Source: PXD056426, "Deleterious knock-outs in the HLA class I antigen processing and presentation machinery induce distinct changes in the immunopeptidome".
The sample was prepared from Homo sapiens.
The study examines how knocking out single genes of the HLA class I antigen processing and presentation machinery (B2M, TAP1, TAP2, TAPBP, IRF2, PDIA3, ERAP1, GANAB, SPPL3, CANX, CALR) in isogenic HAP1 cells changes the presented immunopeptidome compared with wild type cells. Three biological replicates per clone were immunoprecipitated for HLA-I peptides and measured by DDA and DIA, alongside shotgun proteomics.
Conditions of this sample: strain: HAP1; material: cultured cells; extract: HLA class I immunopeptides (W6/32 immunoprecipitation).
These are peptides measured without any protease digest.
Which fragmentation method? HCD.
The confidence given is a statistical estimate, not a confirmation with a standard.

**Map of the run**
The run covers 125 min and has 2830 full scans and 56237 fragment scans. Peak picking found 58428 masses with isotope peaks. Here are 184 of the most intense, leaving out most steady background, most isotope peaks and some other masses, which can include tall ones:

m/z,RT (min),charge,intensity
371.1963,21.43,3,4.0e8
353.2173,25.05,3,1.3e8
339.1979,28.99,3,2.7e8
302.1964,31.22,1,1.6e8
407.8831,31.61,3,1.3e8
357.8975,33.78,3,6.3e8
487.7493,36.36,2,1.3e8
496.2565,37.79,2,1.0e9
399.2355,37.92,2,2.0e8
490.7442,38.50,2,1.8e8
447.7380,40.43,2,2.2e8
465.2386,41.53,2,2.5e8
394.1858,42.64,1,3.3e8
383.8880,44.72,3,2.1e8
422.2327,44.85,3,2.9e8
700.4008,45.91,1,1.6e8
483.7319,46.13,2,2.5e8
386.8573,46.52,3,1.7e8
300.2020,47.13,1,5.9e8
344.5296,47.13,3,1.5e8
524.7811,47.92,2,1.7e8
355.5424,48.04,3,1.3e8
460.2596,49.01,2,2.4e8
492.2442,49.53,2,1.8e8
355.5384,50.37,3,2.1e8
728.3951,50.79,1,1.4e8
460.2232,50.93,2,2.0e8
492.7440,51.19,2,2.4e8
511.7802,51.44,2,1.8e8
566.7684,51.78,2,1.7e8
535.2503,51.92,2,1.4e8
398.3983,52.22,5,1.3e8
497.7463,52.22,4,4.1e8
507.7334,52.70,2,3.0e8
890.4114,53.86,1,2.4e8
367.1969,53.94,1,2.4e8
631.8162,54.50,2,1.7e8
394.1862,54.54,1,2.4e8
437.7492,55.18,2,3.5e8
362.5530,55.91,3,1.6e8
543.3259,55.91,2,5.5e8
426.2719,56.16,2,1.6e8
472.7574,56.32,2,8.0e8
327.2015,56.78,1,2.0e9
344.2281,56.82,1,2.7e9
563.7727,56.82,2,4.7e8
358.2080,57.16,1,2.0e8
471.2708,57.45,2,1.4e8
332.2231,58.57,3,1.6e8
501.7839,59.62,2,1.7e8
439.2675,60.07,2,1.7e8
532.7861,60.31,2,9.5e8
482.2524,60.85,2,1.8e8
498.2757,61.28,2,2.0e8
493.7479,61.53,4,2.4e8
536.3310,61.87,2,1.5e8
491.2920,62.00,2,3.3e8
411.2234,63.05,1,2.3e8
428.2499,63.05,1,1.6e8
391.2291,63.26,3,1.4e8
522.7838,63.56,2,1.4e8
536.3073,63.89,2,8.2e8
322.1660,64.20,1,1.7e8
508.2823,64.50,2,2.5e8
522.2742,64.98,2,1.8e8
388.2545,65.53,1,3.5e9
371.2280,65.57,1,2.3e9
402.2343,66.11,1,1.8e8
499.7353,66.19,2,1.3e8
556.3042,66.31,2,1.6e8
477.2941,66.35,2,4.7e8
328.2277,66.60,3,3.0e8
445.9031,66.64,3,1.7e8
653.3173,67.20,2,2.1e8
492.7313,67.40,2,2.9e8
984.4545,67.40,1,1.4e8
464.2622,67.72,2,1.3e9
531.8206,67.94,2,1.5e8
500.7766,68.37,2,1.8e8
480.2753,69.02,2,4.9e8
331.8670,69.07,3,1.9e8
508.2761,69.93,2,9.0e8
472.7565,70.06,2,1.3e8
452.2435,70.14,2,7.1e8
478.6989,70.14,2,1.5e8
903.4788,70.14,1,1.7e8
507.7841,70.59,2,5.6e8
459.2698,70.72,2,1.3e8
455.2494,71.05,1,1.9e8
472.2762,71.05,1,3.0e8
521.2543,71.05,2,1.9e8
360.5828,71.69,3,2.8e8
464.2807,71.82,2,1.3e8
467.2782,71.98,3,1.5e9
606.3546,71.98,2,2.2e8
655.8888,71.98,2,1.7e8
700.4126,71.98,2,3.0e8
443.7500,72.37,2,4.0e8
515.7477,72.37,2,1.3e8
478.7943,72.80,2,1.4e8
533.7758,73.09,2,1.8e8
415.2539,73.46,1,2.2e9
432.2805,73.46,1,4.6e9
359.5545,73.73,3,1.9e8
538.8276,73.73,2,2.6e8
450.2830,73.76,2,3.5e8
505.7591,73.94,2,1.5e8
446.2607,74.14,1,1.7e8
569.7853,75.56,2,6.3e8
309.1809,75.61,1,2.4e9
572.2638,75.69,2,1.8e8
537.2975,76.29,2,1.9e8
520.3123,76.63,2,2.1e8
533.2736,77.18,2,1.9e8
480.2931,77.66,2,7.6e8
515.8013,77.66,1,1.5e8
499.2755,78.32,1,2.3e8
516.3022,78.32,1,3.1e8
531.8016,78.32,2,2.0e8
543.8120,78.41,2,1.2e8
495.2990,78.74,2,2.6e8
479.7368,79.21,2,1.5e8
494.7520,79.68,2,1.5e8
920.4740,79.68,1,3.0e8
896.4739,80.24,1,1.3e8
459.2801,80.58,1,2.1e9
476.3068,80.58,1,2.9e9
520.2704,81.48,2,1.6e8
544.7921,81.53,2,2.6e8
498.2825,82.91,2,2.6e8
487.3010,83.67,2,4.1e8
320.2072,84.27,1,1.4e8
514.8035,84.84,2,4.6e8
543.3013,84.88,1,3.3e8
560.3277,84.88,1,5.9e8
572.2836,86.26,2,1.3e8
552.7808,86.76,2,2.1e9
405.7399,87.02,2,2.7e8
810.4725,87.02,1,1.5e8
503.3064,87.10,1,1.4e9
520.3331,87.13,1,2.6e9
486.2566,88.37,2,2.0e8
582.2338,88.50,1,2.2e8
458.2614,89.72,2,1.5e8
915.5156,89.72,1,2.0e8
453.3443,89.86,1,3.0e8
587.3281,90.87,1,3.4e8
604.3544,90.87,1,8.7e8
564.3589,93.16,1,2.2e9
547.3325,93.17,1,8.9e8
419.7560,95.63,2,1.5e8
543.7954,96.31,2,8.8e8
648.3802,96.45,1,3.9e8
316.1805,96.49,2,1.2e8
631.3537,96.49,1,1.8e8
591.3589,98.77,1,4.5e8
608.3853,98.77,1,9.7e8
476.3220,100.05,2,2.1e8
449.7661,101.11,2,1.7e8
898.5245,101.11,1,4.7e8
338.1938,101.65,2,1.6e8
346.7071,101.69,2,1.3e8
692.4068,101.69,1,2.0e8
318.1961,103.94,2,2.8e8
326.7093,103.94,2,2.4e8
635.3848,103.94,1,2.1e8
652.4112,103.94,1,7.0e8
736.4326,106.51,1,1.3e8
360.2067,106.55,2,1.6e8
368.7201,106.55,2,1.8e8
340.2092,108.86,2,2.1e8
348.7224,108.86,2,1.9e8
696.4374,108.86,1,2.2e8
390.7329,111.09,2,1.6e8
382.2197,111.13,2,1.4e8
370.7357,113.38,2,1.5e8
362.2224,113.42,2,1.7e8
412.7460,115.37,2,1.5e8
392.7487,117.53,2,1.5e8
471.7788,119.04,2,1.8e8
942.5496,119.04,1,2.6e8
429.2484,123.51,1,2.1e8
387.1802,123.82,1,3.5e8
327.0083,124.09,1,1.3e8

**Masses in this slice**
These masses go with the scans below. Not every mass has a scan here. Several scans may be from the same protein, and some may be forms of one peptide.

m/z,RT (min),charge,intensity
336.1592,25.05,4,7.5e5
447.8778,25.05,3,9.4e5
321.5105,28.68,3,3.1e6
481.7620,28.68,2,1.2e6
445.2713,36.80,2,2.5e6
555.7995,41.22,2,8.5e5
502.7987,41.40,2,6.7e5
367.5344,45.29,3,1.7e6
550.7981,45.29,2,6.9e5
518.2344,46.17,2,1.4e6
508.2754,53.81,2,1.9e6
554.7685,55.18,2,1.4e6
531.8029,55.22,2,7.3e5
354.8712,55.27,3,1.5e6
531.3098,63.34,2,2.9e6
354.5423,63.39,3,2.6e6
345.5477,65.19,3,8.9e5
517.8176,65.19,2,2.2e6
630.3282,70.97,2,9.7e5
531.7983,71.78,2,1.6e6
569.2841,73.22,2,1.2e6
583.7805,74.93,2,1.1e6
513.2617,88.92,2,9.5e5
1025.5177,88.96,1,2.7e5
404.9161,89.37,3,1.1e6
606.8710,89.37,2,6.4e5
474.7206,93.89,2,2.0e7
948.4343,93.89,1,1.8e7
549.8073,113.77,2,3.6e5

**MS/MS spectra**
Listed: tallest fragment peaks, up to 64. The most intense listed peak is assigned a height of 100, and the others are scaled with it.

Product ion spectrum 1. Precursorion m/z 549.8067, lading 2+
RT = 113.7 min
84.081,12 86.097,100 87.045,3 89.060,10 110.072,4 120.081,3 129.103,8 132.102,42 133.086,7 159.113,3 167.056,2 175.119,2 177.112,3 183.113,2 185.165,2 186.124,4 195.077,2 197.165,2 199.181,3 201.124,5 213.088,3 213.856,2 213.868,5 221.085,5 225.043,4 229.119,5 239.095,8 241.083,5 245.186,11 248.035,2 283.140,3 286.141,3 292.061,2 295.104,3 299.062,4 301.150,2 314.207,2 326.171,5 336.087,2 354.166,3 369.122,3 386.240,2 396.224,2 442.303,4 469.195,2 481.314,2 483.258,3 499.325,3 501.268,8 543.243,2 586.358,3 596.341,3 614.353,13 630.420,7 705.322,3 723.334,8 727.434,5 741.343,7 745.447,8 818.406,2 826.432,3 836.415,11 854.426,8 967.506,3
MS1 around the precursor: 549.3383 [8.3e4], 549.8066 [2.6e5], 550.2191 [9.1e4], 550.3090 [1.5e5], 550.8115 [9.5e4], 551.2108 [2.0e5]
Annotated peaks: y1 +L at 132.10, y2 +L at 245.19, y6 at 630.42, y7 +D at 745.45, b2 +(pyro)-QE at 241.08, b3 +I at 354.17, b4 +D at 469.20, b7 +GKS at 741.34, b8 +L at 854.43, b9 +L at 967.51, y7-H2O at 727.43, b7-H2O at 723.33, b8-H2O at 836.42, a2 at 213.09, a3 at 326.17, a8 at 826.43, internal SL-H2O at 183.11, internal GK at 186.12, internal SL at 201.12, internal ID at 229.12, internal IDG at 286.14, internal DGK at 301.15, internal SLL at 314.21, internal GKSL at 386.24, internal KSLL at 442.30, immonium K-NH3 at 84.08, immonium L/I at 86.10
Ranking:
  (pyro)-QEIDGKSLLL (99%)
From: Sterile alpha motif domain-containing protein 13 (SAMD13, Q5VXD3) (or a close relative)

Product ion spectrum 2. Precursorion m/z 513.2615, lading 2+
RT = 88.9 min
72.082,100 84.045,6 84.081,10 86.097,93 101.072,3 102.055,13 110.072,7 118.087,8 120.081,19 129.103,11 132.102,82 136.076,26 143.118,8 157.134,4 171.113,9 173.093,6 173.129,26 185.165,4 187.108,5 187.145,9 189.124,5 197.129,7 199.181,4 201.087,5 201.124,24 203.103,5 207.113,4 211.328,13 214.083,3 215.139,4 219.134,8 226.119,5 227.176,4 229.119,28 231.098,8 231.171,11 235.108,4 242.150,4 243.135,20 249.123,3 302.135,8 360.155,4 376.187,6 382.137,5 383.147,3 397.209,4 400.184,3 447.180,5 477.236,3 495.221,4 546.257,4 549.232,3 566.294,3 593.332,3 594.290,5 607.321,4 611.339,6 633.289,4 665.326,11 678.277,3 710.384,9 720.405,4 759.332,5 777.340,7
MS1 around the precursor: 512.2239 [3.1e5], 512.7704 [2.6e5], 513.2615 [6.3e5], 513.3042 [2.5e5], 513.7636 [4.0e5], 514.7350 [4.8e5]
Annotated peaks: y1 +L at 132.10, y2 +V at 231.17, b2 +VE at 229.12, b3 +F at 376.19, b4 +T at 477.24, b5-H2O at 546.26, b6-H2O at 633.29, b8-H2O at 777.34, a2 at 201.12, internal SV at 187.11, internal FT at 249.12, immonium V at 72.08, immonium E-H2O at 84.05, immonium L/I at 86.10, immonium E at 102.06, immonium F at 120.08
Ranking:
  VEFTSSGSVL (99%)
From: ATP-dependent RNA helicase DDX42 (DDX42, Q86XP3)

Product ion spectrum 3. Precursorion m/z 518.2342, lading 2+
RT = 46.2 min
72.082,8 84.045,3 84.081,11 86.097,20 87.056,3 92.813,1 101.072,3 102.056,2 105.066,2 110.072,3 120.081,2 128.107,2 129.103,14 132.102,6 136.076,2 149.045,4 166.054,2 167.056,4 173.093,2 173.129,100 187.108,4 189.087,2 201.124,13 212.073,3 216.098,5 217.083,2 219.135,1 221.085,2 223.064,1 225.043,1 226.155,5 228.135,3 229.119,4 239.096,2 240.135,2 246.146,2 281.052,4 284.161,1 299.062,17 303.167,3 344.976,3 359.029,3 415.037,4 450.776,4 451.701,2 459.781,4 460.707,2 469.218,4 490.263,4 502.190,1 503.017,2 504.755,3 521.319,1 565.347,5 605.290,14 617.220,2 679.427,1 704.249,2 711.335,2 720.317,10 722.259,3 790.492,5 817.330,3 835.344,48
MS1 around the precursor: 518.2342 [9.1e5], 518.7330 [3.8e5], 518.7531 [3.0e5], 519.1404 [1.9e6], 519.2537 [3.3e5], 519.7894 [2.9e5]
Annotated peaks: y1 +L at 132.10, y2 +S at 219.14, y4 +RD at 490.26, y5 +D at 605.29, y6 +D at 720.32, y7 +D at 835.34, b2 +SI at 201.12, b7 at 817.33, a2 at 173.13, internal ID at 229.12, internal DDDR at 502.19, immonium L/I at 86.10
Ranking:
  SIDDDRDSL (99%)
From: GRB10-interacting GYF protein 2 (GIGYF2, Q6Y7W6)

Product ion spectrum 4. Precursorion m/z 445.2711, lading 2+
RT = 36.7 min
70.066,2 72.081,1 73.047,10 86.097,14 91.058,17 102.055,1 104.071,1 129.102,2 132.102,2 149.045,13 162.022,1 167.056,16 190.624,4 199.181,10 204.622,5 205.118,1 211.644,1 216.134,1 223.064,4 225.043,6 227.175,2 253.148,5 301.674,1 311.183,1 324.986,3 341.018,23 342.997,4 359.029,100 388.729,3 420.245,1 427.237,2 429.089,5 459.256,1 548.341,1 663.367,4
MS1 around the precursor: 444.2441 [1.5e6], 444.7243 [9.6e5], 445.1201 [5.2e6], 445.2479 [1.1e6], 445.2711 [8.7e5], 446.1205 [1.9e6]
Annotated peaks: y2 +SV at 205.12, y4 +SK at 420.25, y5 +K at 548.34, y6 +D at 663.37, y7(2+) +I at 388.73, b2 +II at 227.18, a2 at 199.18, immonium V at 72.08, immonium L/I at 86.10
Ranking:
  IIDKSKSV (90%)
From: Hydroxymethylglutaryl-CoA synthase, cytoplasmic (HMGCS1, Q01581)

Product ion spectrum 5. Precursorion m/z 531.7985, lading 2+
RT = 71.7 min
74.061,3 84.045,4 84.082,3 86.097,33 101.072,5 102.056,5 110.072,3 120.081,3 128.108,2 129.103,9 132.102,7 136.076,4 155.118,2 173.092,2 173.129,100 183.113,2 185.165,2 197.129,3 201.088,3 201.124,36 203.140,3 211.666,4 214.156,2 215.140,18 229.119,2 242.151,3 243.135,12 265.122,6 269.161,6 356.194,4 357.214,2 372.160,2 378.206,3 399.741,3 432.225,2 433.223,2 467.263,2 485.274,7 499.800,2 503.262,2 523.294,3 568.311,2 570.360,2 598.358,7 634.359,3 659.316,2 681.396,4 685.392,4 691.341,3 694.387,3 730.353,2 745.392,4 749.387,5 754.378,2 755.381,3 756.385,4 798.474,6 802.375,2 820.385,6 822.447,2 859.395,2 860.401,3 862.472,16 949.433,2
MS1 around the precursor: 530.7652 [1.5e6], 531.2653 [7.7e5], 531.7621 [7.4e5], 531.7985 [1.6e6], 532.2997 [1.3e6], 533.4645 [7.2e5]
Annotated peaks: y2 +M(ox)V at 265.12, y3 +I at 378.21, y5 +KQ at 634.36, y6 +D at 749.39, y7 +L at 862.47, b2 +TV at 201.12, b6 at 685.39, b7 +I at 798.47, b7(2+) at 399.74, y5-CH4SO at 570.36, b2-H2O at 183.11, a1 at 74.06, a2 at 173.13, precursor-CH4SO(2+) at 499.80, internal QI-CO at 214.16, internal LD at 229.12, internal QI at 242.15, internal LDK at 357.21, internal LDKQ at 485.27, immonium Q-NH3 at 84.05, immonium K-NH3 at 84.08, immonium L/I at 86.10, immonium Q at 101.07
Ranking:
  TVLDKQIM(ox)V (99%)
From: Kelch-like protein 15 (KLHL15, Q96M94)
Likely interfering peptide: LEESTFSHL, charge 2, m/z 531.76; its peaks: y1 at 132.10, b2 at 243.14, y2 at 269.16, y3 at 356.19, y4 at 503.26, y6 at 691.34, y7 at 820.39, y8 at 949.43

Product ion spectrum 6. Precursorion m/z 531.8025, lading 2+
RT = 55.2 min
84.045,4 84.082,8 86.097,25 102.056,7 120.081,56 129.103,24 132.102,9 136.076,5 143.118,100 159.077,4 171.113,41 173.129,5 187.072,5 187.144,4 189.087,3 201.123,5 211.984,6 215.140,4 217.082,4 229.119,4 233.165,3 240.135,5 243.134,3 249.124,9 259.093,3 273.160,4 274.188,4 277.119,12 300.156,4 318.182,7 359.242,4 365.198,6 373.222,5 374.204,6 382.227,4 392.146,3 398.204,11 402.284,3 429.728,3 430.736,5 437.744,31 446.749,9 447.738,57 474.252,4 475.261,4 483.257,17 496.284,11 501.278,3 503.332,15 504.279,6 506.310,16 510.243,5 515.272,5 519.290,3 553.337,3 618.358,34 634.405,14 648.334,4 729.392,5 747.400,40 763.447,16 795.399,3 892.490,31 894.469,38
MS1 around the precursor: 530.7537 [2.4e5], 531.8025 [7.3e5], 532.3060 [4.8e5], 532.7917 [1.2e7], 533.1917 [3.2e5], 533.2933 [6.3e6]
Annotated peaks: y1 +L at 132.10, y3 +RA at 359.24, y4 +F at 506.31, y5 +K at 634.41, y6 +E at 763.45, y6(2+) at 382.23, y7 +E at 892.49, y7(2+) at 446.75, y8(2+) +V at 496.28, b2 +AV at 171.11, b3 +E at 300.16, b7(2+) at 430.74, y6-H2O(2+) at 373.22, y7-H2O(2+) at 437.74, a2 at 143.12, internal VE-CO at 201.12, internal VE at 229.12, internal EE at 259.09, immonium E-H2O at 84.05, immonium K-NH3 at 84.08, immonium L/I at 86.10, immonium E at 102.06, immonium F at 120.08
Ranking:
  AVEEKFRAL (99%)
From: Spectrin beta chain, non-erythrocytic 2 (SPTBN2, O15020)

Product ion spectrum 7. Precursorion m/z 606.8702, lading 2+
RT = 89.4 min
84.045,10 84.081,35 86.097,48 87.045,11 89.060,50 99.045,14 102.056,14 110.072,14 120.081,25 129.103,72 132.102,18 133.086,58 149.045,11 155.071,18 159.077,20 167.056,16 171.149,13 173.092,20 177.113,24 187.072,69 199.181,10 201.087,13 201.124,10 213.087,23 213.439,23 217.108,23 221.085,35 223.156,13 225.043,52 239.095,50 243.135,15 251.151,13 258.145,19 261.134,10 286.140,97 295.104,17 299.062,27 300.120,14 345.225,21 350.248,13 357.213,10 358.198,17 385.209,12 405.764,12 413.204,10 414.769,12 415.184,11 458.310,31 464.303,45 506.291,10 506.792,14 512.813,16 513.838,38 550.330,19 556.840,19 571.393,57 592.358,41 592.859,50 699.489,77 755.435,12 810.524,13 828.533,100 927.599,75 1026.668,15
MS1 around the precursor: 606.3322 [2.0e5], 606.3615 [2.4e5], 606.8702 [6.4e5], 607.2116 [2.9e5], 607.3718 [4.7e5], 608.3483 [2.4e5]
Annotated peaks: y1 +L at 132.10, y3 +RG at 345.23, y4 +I at 458.31, y5 +L at 571.39, y6 +K at 699.49, y6(2+) at 350.25, y7 +E at 828.53, y7(2+) at 414.77, y8 +V at 927.60, y8(2+) at 464.30, y9 +V at 1026.67, y9(2+) at 513.84, b2 +GE at 187.07, b3 +V at 286.14, b4 +V at 385.21, b7 +EKL at 755.44, b9(2+) +IR at 512.81, y7-H2O at 810.52, y7-H2O(2+) at 405.76, a2 at 159.08, a3 at 258.15, a4 at 357.21, immonium E-H2O at 84.05, immonium K-NH3 at 84.08, immonium L/I at 86.10, immonium E at 102.06
Ranking:
  GEVVEKLIRGL (99%)
From: Unconventional myosin-X (MYO10, Q9HD67)

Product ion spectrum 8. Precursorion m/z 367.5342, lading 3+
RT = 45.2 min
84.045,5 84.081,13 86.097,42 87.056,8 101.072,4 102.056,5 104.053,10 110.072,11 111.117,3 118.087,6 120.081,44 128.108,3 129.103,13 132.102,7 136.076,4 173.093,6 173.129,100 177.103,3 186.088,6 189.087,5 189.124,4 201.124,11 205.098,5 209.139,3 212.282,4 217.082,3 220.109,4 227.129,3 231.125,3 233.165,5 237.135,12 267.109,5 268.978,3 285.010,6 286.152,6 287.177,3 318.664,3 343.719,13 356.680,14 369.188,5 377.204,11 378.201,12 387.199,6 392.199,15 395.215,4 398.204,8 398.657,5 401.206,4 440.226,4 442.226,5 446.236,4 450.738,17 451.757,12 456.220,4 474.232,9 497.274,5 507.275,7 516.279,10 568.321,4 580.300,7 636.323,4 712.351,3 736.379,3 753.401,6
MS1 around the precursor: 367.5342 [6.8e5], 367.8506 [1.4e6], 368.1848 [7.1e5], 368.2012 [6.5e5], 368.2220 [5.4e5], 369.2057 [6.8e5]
Annotated peaks: y1 +V at 118.09, y2 +A at 189.12, y4 +HN at 440.23, y5 +K at 568.32, y7 +GQ at 753.40, y7(2+) at 377.20, y8(2+) +F at 450.74, b2 +SL at 201.12, y7-NH3 at 736.38, y8-NH3(2+) at 442.23, b4-H2O at 387.20, a2 at 173.13, internal FG-CO at 177.10, internal GQ at 186.09, internal FG at 205.10, immonium Q-NH3 at 84.05, immonium K-NH3 at 84.08, immonium L/I at 86.10, immonium N at 87.06, immonium Q at 101.07, immonium H at 110.07, immonium F at 120.08
Ranking:
  SLFGQKHNAV (99%)
From: Aminoacyl tRNA synthase complex-interacting multifunctional protein 2 (AIMP2, Q13155)

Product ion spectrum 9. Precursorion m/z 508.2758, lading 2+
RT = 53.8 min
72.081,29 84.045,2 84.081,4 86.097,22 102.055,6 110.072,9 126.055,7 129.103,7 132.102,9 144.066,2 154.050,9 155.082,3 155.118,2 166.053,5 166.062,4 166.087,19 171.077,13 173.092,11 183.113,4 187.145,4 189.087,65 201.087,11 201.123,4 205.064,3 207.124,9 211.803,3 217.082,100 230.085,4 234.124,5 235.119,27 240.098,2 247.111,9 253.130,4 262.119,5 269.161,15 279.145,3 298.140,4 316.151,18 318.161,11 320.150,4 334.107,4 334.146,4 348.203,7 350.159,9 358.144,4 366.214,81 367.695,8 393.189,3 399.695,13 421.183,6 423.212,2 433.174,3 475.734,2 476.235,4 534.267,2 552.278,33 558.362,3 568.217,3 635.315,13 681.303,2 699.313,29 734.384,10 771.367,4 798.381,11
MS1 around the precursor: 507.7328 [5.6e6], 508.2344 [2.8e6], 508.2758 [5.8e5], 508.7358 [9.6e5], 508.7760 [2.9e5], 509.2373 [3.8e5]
Annotated peaks: y1 +L at 132.10, y5 at 558.36, b2 +AE at 201.09, b7 at 771.37, a2 at 173.09, immonium E-H2O at 84.05, immonium K-NH3 at 84.08, immonium L/I at 86.10, immonium E at 102.06
Ranking:
  AEEQAKNLL (60%)
From: Ribonucleases P/MRP protein subunit POP1 (POP1, Q99575), if the peptide is right
Likely interfering peptide: SEVM(ox)GEPHL, charge 2, m/z 507.73; its peaks: b2 at 217.08, y2 at 269.16, b3 at 316.15, y3 at 366.21, y5 at 552.28, y6 at 699.31, y7 at 798.38

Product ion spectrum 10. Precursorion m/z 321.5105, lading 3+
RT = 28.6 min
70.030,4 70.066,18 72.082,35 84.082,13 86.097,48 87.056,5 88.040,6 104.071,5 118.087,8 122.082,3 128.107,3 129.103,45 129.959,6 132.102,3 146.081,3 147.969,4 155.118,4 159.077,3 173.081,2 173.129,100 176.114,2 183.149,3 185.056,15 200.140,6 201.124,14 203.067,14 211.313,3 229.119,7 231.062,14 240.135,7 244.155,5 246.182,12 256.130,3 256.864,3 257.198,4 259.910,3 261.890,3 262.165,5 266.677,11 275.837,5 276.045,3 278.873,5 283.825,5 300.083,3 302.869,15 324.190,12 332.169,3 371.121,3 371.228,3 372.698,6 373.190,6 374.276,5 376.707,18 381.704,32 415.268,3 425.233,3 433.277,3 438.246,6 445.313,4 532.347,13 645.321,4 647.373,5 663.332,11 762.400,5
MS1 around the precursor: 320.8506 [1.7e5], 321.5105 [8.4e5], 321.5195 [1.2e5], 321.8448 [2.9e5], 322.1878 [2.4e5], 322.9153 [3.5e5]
Annotated peaks: y1 +V at 118.09, y2 +K at 246.18, y3 +K at 374.28, y4 +A at 445.31, y5 +S at 532.35, y5(2+) at 266.68, y6 +D at 647.37, y6(2+) at 324.19, y7 +D at 762.40, y7(2+) at 381.70, y8(2+) +L at 438.25, b2 +SL at 201.12, y7-H2O(2+) at 372.70, y7-NH3(2+) at 373.19, a2 at 173.13, internal SA at 159.08, internal DS-H2O at 185.06, internal AK at 200.14, internal DS at 203.07, internal LD at 229.12, internal DD at 231.06, internal KK at 257.20, internal SAKK at 415.27, immonium V at 72.08, immonium K-NH3 at 84.08, immonium L/I at 86.10, immonium D at 88.04
Ranking:
  SLDDSAKKV (99%)
From: Signal peptidase complex subunit 2 (SPCS2, Q15005)

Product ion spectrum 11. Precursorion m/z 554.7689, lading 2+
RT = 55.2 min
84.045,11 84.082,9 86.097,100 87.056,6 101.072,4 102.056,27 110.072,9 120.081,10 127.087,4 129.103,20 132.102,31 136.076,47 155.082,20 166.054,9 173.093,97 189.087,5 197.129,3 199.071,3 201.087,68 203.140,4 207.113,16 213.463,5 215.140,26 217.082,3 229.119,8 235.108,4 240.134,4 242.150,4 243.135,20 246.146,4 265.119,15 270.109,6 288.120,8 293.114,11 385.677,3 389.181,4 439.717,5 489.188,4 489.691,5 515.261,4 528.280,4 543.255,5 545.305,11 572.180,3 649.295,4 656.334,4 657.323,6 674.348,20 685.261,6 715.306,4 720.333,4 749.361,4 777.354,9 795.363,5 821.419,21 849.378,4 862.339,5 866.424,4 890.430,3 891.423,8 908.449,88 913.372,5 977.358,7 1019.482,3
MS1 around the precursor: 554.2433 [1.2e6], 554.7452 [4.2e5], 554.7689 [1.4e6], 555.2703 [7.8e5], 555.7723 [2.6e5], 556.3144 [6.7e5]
Annotated peaks: y1 +L at 132.10, y4 +REQ at 545.31, y5 +E at 674.35, y6 +F at 821.42, y7 +S at 908.45, b2 +AE at 201.09, b3 +S at 288.12, b6 +FER at 720.33, b7 +E at 849.38, y2-H2O at 242.15, y2-NH3 at 243.14, y4-NH3 at 528.28, y5-H2O at 656.33, y5-NH3 at 657.32, y7-H2O at 890.43, y7-NH3 at 891.42, y8-H2O at 1019.48, b3-H2O at 270.11, a2 at 173.09, internal ES-CO at 189.09, internal ES-H2O at 199.07, internal SF-CO at 207.11, internal ES at 217.08, internal SF at 235.11, internal EREQ at 543.26, immonium E-H2O at 84.05, immonium L/I at 86.10, immonium Q at 101.07, immonium E at 102.06, immonium F at 120.08
Ranking:
  AESFEREQL (99%)
From: Kynurenine--oxoglutarate transaminase 1 (KYAT1, Q16773)

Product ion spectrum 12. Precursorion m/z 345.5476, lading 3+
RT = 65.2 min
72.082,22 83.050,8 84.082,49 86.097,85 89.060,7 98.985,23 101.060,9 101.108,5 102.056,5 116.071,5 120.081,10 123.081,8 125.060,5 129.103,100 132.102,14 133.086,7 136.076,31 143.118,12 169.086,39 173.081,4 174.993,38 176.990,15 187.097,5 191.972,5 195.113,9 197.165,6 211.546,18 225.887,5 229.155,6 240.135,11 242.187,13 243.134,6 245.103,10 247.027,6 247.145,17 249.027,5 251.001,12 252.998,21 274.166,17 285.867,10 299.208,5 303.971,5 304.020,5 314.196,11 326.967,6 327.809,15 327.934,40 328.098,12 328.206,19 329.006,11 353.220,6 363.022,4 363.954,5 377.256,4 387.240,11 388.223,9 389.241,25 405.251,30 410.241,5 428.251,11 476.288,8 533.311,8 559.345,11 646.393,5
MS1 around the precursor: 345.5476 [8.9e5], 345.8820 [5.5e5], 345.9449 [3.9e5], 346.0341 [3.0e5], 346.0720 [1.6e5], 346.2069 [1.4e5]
Annotated peaks: y1 +L at 132.10, y3 +KE at 389.24, y5 +GL at 559.35, b2 +KL at 242.19, b3 +Y at 405.25, b4 +A at 476.29, b5 +G at 533.31, b6 +L at 646.39, y2-H2O at 243.13, b3-H2O at 387.24, b3-NH3 at 388.22, a1 at 101.11, a3 at 377.26, internal GLK at 299.21, internal GLKE at 428.25, immonium K-NH3 at 84.08, immonium L/I at 86.10, immonium E at 102.06, immonium Y at 136.08
Ranking:
  KLYAGLKEL (99%)
From: Spectrin beta chain, non-erythrocytic 2 (SPTBN2, O15020)

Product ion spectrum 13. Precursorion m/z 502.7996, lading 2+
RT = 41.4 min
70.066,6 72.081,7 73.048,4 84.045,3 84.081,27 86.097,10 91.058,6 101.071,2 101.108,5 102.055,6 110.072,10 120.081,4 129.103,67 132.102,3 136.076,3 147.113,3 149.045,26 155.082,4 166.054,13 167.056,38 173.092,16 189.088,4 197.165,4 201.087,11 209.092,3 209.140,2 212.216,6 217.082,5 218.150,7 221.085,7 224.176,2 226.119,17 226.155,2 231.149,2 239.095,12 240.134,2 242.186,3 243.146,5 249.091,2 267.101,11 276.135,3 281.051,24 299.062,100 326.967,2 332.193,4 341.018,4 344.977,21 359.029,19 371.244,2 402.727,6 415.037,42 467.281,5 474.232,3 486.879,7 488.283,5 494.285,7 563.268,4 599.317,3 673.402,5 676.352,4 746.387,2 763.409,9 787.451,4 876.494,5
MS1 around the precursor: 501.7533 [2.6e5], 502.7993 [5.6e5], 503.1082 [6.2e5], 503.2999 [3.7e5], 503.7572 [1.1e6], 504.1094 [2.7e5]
Annotated peaks: y2 +KA at 218.15, y3 +N at 332.19, y5 +GV at 488.28, y7 +FQ at 763.41, y8 +L at 876.49, b2 +KL at 242.19, b6 at 673.40, b7 +N at 787.45, y6-NH3 at 599.32, y7-NH3 at 746.39, b2-H2O at 224.18, b3-H2O at 371.24, a1 at 101.11, precursor-NH3(2+) at 494.29, immonium V at 72.08, immonium Q-NH3 at 84.05, immonium K-NH3 at 84.08, immonium L/I at 86.10, immonium Q at 101.07, immonium F at 120.08
Ranking:
  KLFQGVNKA (90%)
From: GRB10-interacting GYF protein 2 (GIGYF2, Q6Y7W6)

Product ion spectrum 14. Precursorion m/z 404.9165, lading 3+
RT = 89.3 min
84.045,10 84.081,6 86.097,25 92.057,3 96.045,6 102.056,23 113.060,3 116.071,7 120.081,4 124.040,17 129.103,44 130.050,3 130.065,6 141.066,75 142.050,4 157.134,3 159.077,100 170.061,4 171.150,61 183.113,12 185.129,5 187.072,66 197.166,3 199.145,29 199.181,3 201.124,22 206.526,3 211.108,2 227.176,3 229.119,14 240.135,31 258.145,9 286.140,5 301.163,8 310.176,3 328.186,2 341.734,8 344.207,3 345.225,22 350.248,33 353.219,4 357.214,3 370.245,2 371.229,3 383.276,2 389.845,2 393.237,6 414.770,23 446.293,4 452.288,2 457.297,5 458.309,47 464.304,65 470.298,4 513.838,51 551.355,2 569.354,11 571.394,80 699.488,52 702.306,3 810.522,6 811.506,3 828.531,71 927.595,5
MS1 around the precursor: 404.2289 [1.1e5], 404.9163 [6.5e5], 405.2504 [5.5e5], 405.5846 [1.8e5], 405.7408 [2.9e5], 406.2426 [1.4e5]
The same neutral mass as scan 7, at another charge and at about the same time. Shared peaks include that scan's y5, y6, y6(2+), y7, y7(2+), y8, y8(2+) and y9(2+).
Annotated peaks: y3 +RGL at 345.23, y4 +I at 458.31, y5 +L at 571.39, y6 +K at 699.49, y6(2+) at 350.25, y7 +E at 828.53, y7(2+) at 414.77, y8 +V at 927.60, y8(2+) at 464.30, y9(2+) +V at 513.84, b2 +GE at 187.07, b3 +V at 286.14, y6-NH3(2+) at 341.73, y7-H2O at 810.52, y7-NH3 at 811.51, y10-H2O(2+) at 569.35, a2 at 159.08, a3 at 258.15, internal VV-CO at 171.15, internal VV at 199.15, internal LI-CO at 199.18, internal EV-CO at 201.12, internal EV-H2O at 211.11, internal LI at 227.18, internal EV at 229.12, internal EVV-H2O at 310.18, internal EVV at 328.19, internal EKL-H2O at 353.22, internal VEK at 357.21, internal EKL at 371.23, internal LIR at 383.28, internal VEKL at 470.30, immonium E-H2O at 84.05, immonium K-NH3 at 84.08, immonium L/I at 86.10, immonium E at 102.06
Ranking:
  GEVVEKLIRGL (99%)
From: Unconventional myosin-X (MYO10, Q9HD67)

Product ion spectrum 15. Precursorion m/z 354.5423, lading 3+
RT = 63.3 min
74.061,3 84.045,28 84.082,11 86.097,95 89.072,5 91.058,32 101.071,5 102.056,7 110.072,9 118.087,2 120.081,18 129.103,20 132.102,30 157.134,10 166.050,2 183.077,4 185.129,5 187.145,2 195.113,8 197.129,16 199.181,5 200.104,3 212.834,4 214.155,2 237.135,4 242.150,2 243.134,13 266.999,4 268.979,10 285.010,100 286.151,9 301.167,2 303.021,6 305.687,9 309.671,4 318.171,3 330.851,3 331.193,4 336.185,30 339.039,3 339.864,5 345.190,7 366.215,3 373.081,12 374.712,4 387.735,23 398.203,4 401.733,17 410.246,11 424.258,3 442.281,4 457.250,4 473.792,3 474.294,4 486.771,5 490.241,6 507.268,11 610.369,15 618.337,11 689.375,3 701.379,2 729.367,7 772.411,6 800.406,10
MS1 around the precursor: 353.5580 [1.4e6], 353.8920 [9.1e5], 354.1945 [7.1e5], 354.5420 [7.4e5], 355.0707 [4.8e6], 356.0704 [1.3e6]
Annotated peaks: y1 +L at 132.10, b2 +RE at 286.15, b4 +FG at 490.24, b5 +K at 618.34, b5(2+) at 309.67, b6 +A at 689.38, b6(2+) at 345.19, b7(2+) +L at 401.73, y2-H2O at 242.15, y2-NH3 at 243.13, b6-H2O(2+) at 336.19, b8-NH3(2+) at 457.25, immonium E-H2O at 84.05, immonium K-NH3 at 84.08, immonium L/I at 86.10, immonium Q at 101.07, immonium E at 102.06, immonium F at 120.08
Ranking:
  REFGKALQL (99%)
From: Zinc finger protein 574 (ZNF574, Q6ZN55)

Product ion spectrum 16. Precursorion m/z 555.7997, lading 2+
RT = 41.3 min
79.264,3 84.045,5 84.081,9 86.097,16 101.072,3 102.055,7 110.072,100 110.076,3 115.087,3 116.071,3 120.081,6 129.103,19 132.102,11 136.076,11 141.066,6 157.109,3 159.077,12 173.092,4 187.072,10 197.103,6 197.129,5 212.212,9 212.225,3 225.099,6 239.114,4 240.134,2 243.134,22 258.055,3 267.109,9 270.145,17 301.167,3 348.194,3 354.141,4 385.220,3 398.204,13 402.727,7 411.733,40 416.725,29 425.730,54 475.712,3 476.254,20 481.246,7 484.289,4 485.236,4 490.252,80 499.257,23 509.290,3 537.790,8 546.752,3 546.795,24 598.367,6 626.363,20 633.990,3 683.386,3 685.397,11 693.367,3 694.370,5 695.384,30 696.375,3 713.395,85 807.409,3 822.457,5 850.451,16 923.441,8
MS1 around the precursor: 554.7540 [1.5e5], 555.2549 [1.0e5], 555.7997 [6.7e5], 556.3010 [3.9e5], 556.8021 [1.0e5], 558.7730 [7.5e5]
Annotated peaks: y1 +L at 132.10, y3 +HE at 398.20, y4 +S at 485.24, b3 +REV at 385.22, b4 +V at 484.29, b6 +AA at 626.36, b7 +S at 713.40, b8 +H at 850.45, b8(2+) at 425.73, b9(2+) +E at 490.25, y2-H2O at 243.13, b7-H2O at 695.38, b7-NH3 at 696.38, b7-H2O(2+) at 348.19, b8-H2O(2+) at 416.73, b9-H2O(2+) at 481.25, a6 at 598.37, a7 at 685.40, a8 at 822.46, precursor-H2O(2+) at 546.80, internal AS-H2O at 141.07, internal AS at 159.08, internal SH-CO at 197.10, internal SH at 225.10, internal HE-CO at 239.11, internal HE at 267.11, internal SHE at 354.14, immonium E-H2O at 84.05, immonium L/I at 86.10, immonium E at 102.06, immonium H at 110.07
Ranking:
  REVVAASHEL (99%)
From: Spectrin beta chain, non-erythrocytic 2 (SPTBN2, O15020)

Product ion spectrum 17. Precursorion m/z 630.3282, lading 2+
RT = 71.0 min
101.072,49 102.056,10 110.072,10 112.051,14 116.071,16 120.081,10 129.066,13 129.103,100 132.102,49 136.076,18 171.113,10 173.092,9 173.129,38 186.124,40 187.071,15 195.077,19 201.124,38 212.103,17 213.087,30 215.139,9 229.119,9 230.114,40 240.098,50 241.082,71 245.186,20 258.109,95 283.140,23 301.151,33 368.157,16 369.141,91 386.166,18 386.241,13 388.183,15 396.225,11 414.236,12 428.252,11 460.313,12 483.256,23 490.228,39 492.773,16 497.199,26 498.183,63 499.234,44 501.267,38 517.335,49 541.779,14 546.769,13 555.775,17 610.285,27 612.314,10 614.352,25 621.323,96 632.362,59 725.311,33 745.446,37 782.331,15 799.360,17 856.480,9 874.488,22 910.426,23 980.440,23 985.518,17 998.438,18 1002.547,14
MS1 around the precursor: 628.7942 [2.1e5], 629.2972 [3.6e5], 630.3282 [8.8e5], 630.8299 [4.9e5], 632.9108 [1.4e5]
Annotated peaks: y1 +L at 132.10, y2 +L at 245.19, y4 +KS at 460.31, y5 +G at 517.34, y6 +D at 632.36, y7 +I at 745.45, y8 +E at 874.49, y9 +Q at 1002.55, b2 +QE at 258.11, b3 +Q at 386.17, y6-H2O at 614.35, y8-H2O at 856.48, y9-NH3 at 985.52, y9-H2O(2+) at 492.77, b2-H2O at 240.10, b2-NH3 at 241.08, b3-H2O at 368.16, b3-NH3 at 369.14, b4-H2O at 497.20, b4-NH3 at 498.18, b5-H2O at 610.29, b6-H2O at 725.31, b7-H2O at 782.33, b8-H2O at 910.43, b9-NH3 at 998.44, b9-H2O(2+) at 499.23, b10-H2O(2+) at 555.78, a1 at 101.07, a2 at 230.11, precursor-H2O(2+) at 621.32, internal SL-CO at 173.13, internal GK at 186.12, internal SL at 201.12, internal ID at 229.12, internal DGK at 301.15, internal GKSL at 386.24, internal DGKS at 388.18, internal IDGK at 414.24, immonium E at 102.06
Ranking:
  QEQEIDGKSLL (99%)
From: Sterile alpha motif domain-containing protein 13 (SAMD13, Q5VXD3) (or a close relative)

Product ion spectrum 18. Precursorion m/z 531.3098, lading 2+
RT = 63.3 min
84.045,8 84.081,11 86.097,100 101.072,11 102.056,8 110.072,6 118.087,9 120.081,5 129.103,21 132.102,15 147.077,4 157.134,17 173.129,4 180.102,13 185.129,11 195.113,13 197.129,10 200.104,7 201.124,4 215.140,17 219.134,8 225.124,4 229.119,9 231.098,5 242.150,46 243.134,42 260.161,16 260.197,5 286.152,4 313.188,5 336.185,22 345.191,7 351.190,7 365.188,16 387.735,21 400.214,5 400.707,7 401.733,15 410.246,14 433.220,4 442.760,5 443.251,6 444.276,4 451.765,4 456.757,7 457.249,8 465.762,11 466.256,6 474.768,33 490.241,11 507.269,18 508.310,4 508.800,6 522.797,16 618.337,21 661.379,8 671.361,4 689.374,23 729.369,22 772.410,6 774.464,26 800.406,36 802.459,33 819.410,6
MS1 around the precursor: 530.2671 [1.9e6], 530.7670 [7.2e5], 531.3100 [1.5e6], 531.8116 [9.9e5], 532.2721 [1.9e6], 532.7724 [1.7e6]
The same neutral mass as scan 15, at another charge and at about the same time. Shared peaks include scan 15's b2, b4, b5, b6, b6(2+), b7(2+) and y1.
Annotated peaks: y1 +L at 132.10, y2 +Q at 260.16, b2 +RE at 286.15, b3 +F at 433.22, b4 +G at 490.24, b5 +K at 618.34, b6 +A at 689.37, b6(2+) at 345.19, b7 +L at 802.46, b7(2+) at 401.73, b8(2+) +Q at 465.76, y2-H2O at 242.15, y2-NH3 at 243.13, b6-H2O at 671.36, b6-H2O(2+) at 336.19, b8-H2O(2+) at 456.76, b8-NH3(2+) at 457.25, a6 at 661.38, a7 at 774.46, precursor-NH3(2+) at 522.80, internal AL-CO at 157.13, internal AL at 185.13, internal ALQ at 313.19, immonium E-H2O at 84.05, immonium K-NH3 at 84.08, immonium L/I at 86.10, immonium Q at 101.07, immonium E at 102.06, immonium F at 120.08
Ranking:
  REFGKALQL (99%)
From: Zinc finger protein 574 (ZNF574, Q6ZN55)

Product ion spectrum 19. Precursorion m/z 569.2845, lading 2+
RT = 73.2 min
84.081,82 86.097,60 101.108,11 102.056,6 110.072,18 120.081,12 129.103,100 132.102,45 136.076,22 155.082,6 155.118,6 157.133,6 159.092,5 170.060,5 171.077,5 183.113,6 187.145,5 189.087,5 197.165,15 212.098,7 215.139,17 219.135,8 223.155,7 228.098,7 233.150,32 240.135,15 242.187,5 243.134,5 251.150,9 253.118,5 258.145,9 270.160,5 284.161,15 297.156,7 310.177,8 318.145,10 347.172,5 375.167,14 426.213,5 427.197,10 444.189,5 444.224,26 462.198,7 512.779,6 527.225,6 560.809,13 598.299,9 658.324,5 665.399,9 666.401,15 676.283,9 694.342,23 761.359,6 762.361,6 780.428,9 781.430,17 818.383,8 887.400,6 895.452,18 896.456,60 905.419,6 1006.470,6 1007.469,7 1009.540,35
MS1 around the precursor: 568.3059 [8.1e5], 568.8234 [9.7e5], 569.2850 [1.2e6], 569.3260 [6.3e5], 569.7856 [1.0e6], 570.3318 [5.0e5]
Annotated peaks: y1 +L at 132.10, y2 +T at 233.15, y7 at 694.34, b2 +KE at 258.15, b3 +W at 444.22, b5 +PG at 598.30, b6 +Y at 761.36, b7 +G at 818.38, b8 +S at 905.42, b9 +T at 1006.47, y2-H2O at 215.14, b2-H2O at 240.14, b3-H2O at 426.21, b3-NH3 at 427.20, b8-H2O at 887.40, a1 at 101.11, internal PGY at 318.15, internal PGYG at 375.17, internal PGYGS at 462.20, immonium K-NH3 at 84.08, immonium L/I at 86.10, immonium E at 102.06, immonium Y at 136.08, immonium W at 159.09, b9+i at 1007.47
Ranking:
  KEWPGYGSTL (99%)
From: Unconventional myosin-X (MYO10, Q9HD67)

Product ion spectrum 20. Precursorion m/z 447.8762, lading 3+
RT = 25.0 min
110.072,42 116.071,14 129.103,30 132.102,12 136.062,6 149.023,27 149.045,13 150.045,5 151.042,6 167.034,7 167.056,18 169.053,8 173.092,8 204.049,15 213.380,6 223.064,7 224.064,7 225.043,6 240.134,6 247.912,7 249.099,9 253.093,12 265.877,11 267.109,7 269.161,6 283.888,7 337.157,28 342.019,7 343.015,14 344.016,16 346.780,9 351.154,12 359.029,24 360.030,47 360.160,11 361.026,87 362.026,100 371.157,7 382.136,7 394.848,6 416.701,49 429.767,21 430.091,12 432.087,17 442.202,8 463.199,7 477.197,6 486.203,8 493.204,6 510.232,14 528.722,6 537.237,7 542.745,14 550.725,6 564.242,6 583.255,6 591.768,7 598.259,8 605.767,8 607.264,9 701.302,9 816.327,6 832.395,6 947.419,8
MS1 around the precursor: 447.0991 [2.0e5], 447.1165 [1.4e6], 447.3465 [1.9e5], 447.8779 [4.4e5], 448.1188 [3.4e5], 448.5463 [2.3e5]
Annotated peaks: y1 +L at 132.10, y2 +H at 269.16, y6 at 832.40, y6(2+) at 416.70, y7 +D at 947.42, y8(2+) +H at 542.75, y9(2+) +E at 607.26, b4 at 510.23, b8(2+) at 537.24, b9(2+) +H at 605.77, y9-H2O(2+) at 598.26, b2-H2O at 240.13, b4-NH3 at 493.20, b8-NH3(2+) at 528.72, precursor-NH3(3+) at 442.20, internal EHD at 382.14, internal YRDE at 564.24, immonium H at 110.07
Ranking:
  KEHDYRDEHL (90%)
From: Cytoplasmic dynein 1 light intermediate chain 2 (DYNC1LI2, O43237)

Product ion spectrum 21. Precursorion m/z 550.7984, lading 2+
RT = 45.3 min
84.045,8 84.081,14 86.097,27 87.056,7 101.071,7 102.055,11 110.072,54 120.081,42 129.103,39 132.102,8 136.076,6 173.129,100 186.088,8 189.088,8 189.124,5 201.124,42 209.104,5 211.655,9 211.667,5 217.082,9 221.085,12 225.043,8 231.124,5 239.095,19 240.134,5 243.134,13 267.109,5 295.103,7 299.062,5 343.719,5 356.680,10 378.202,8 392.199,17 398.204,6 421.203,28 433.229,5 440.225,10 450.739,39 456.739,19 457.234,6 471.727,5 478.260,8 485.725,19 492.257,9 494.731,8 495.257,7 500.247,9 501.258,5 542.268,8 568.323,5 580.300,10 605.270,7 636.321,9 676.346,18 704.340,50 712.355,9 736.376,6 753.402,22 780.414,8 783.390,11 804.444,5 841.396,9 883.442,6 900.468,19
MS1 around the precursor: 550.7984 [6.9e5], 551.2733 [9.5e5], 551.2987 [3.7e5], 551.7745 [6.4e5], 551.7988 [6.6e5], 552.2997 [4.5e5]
Same neutral mass as scan 8, at another charge and at about the same time. Shared peaks include that scan's b2, y2, y4, y5, y7 and y8(2+).
Annotated peaks: y2 +AV at 189.12, y4 +HN at 440.23, y5 +K at 568.32, y7 +GQ at 753.40, y8 +F at 900.47, y8(2+) at 450.74, b2 +SL at 201.12, b8(2+) at 456.74, b9(2+) +A at 492.26, y7-NH3 at 736.38, y8-NH3 at 883.44, b7-H2O at 780.41, a2 at 173.13, internal GQ at 186.09, immonium Q-NH3 at 84.05, immonium K-NH3 at 84.08, immonium L/I at 86.10, immonium N at 87.06, immonium Q at 101.07, immonium H at 110.07, immonium F at 120.08
Ranking:
  SLFGQKHNAV (99%)
From: Aminoacyl tRNA synthase complex-interacting multifunctional protein 2 (AIMP2, Q13155)

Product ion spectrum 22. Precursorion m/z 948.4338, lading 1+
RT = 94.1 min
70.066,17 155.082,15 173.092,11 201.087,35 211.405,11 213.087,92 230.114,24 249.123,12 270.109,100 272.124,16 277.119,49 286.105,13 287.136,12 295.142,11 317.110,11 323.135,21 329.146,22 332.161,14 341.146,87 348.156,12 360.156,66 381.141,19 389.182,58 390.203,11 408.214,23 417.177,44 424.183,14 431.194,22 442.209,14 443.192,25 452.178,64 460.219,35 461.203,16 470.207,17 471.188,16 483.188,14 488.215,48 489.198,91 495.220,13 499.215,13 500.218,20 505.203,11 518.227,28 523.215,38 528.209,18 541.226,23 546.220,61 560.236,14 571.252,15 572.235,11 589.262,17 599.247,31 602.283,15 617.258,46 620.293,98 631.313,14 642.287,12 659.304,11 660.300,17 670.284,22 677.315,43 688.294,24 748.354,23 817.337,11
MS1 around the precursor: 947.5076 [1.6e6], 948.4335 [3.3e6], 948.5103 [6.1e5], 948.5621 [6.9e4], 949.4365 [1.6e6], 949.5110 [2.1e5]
Annotated peaks: y3 +FEL at 408.21, y5 +PD at 620.29, y6 +G at 677.32, y7 +A at 748.35, b2 +AE at 201.09, b3 +A at 272.12, b4 +G at 329.15, b6 +PD at 541.23, b7 +F at 688.29, b8 +E at 817.34, y3-H2O at 390.20, y5-H2O at 602.28, y6-H2O at 659.30, b6-H2O at 523.22, b7-H2O at 670.28, a2 at 173.09, a7 at 660.30, internal GPD at 270.11, internal AGPD at 341.15, internal PDF at 360.16, internal GPDF at 417.18, internal PDFE at 489.20, immonium P at 70.07
Ranking:
  AEAGPDFEL (99%)
From: Rhotekin (RTKN, Q9BST9)

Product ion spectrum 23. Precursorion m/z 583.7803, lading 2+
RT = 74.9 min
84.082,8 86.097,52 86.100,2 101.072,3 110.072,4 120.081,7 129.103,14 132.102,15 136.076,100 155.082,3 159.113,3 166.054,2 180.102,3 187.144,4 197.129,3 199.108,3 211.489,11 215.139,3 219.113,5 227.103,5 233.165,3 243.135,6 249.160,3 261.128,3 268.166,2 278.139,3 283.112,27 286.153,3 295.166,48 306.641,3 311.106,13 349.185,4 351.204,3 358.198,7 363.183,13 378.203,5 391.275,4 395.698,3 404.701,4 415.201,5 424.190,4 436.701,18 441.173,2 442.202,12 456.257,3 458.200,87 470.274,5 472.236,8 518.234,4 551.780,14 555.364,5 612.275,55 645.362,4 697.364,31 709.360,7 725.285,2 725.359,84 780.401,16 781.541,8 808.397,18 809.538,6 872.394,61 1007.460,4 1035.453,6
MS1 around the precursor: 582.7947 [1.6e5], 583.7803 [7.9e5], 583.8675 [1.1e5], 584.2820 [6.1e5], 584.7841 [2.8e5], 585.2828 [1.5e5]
Annotated peaks: y1 +L at 132.10, y2 +Y at 295.17, y3 +M(ox) at 442.20, y6 +PGI at 709.36, b2 +RE at 286.15, b4 +GD at 458.20, b6 +PG at 612.28, b6(2+) at 306.64, b7 +I at 725.36, b7(2+) at 363.18, b8 +M(ox) at 872.39, b8(2+) at 436.70, b9 +Y at 1035.45, b9(2+) at 518.23, y3-CH4SO at 378.20, y3-H2O at 424.19, y6-CH4SO at 645.36, b4-NH3 at 441.17, b8-CH4SO at 808.40, a7 at 697.36, a9 at 1007.46, precursor-CH4SO(2+) at 551.78, internal PG at 155.08, internal IM(ox) at 261.13, internal PGI at 268.17, internal M(ox)Y-CO at 283.11, internal M(ox)Y at 311.11, internal PGIM(ox) at 415.20, immonium L/I at 86.10, immonium Y at 136.08
Ranking:
  REGDPGIM(ox)YL (99%)
From: Kinesin-like protein KIF18B (KIF18B, Q86Y91)

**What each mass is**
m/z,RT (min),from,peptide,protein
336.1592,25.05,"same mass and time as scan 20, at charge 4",KEHDYRDEHL,DYNC1LI2
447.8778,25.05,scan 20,KEHDYRDEHL,DYNC1LI2
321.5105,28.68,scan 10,SLDDSAKKV,SPCS2
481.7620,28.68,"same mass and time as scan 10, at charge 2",SLDDSAKKV,SPCS2
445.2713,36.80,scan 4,IIDKSKSV,HMGCS1
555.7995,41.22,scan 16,REVVAASHEL,SPTBN2
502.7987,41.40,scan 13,KLFQGVNKA,GIGYF2
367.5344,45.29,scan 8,SLFGQKHNAV,AIMP2
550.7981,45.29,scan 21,SLFGQKHNAV,AIMP2
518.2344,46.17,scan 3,SIDDDRDSL,GIGYF2
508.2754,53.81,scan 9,AEEQAKNLL (uncertain),"POP1, if the peptide is right"
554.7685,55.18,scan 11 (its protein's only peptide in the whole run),AESFEREQL,KYAT1 (rests on one peptide)
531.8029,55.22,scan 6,AVEEKFRAL,SPTBN2
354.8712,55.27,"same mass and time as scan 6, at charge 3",AVEEKFRAL,SPTBN2
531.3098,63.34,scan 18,REFGKALQL,ZNF574
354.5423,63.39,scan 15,REFGKALQL,ZNF574
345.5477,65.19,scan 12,KLYAGLKEL,SPTBN2
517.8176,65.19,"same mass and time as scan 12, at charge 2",KLYAGLKEL,SPTBN2
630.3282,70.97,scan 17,QEQEIDGKSLL,SAMD13 (or a close relative)
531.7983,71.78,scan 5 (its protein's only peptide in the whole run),TVLDKQIM(ox)V,KLHL15 (rests on one peptide)
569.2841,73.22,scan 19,KEWPGYGSTL,MYO10
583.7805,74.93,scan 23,REGDPGIM(ox)YL,KIF18B
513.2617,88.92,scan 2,VEFTSSGSVL,DDX42
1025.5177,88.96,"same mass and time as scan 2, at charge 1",VEFTSSGSVL,DDX42
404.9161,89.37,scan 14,GEVVEKLIRGL,MYO10
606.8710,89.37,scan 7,GEVVEKLIRGL,MYO10
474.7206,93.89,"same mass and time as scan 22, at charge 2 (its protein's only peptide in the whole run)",AEAGPDFEL,RTKN (rests on one peptide)
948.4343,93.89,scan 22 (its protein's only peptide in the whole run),AEAGPDFEL,RTKN (rests on one peptide)
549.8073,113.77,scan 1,(pyro)-QEIDGKSLLL,SAMD13 (or a close relative)

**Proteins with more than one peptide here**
- Scans 1 and 17: 2 peptides of Sterile alpha motif domain-containing protein 13 (SAMD13, Q5VXD3). These scans cover residues 73-84 of its 122 residues. Each could also come from a close relative.
- Scans 3 and 13: 2 peptides of GRB10-interacting GYF protein 2 (GIGYF2, Q6Y7W6). These scans cover residues 277-285 and 1123-1131 of its 1299 residues.
- Scans 6, 12 and 16: 3 peptides of Spectrin beta chain, non-erythrocytic 2 (SPTBN2, O15020). These scans cover residues 1465-1473, 1674-1682 and 1713-1722 of its 2390 residues.
- Scans 7, 14 and 19: 2 peptides of Unconventional myosin-X (MYO10, Q9HD67). These scans cover residues 1723-1733 and 1948-1957 of its 2058 residues.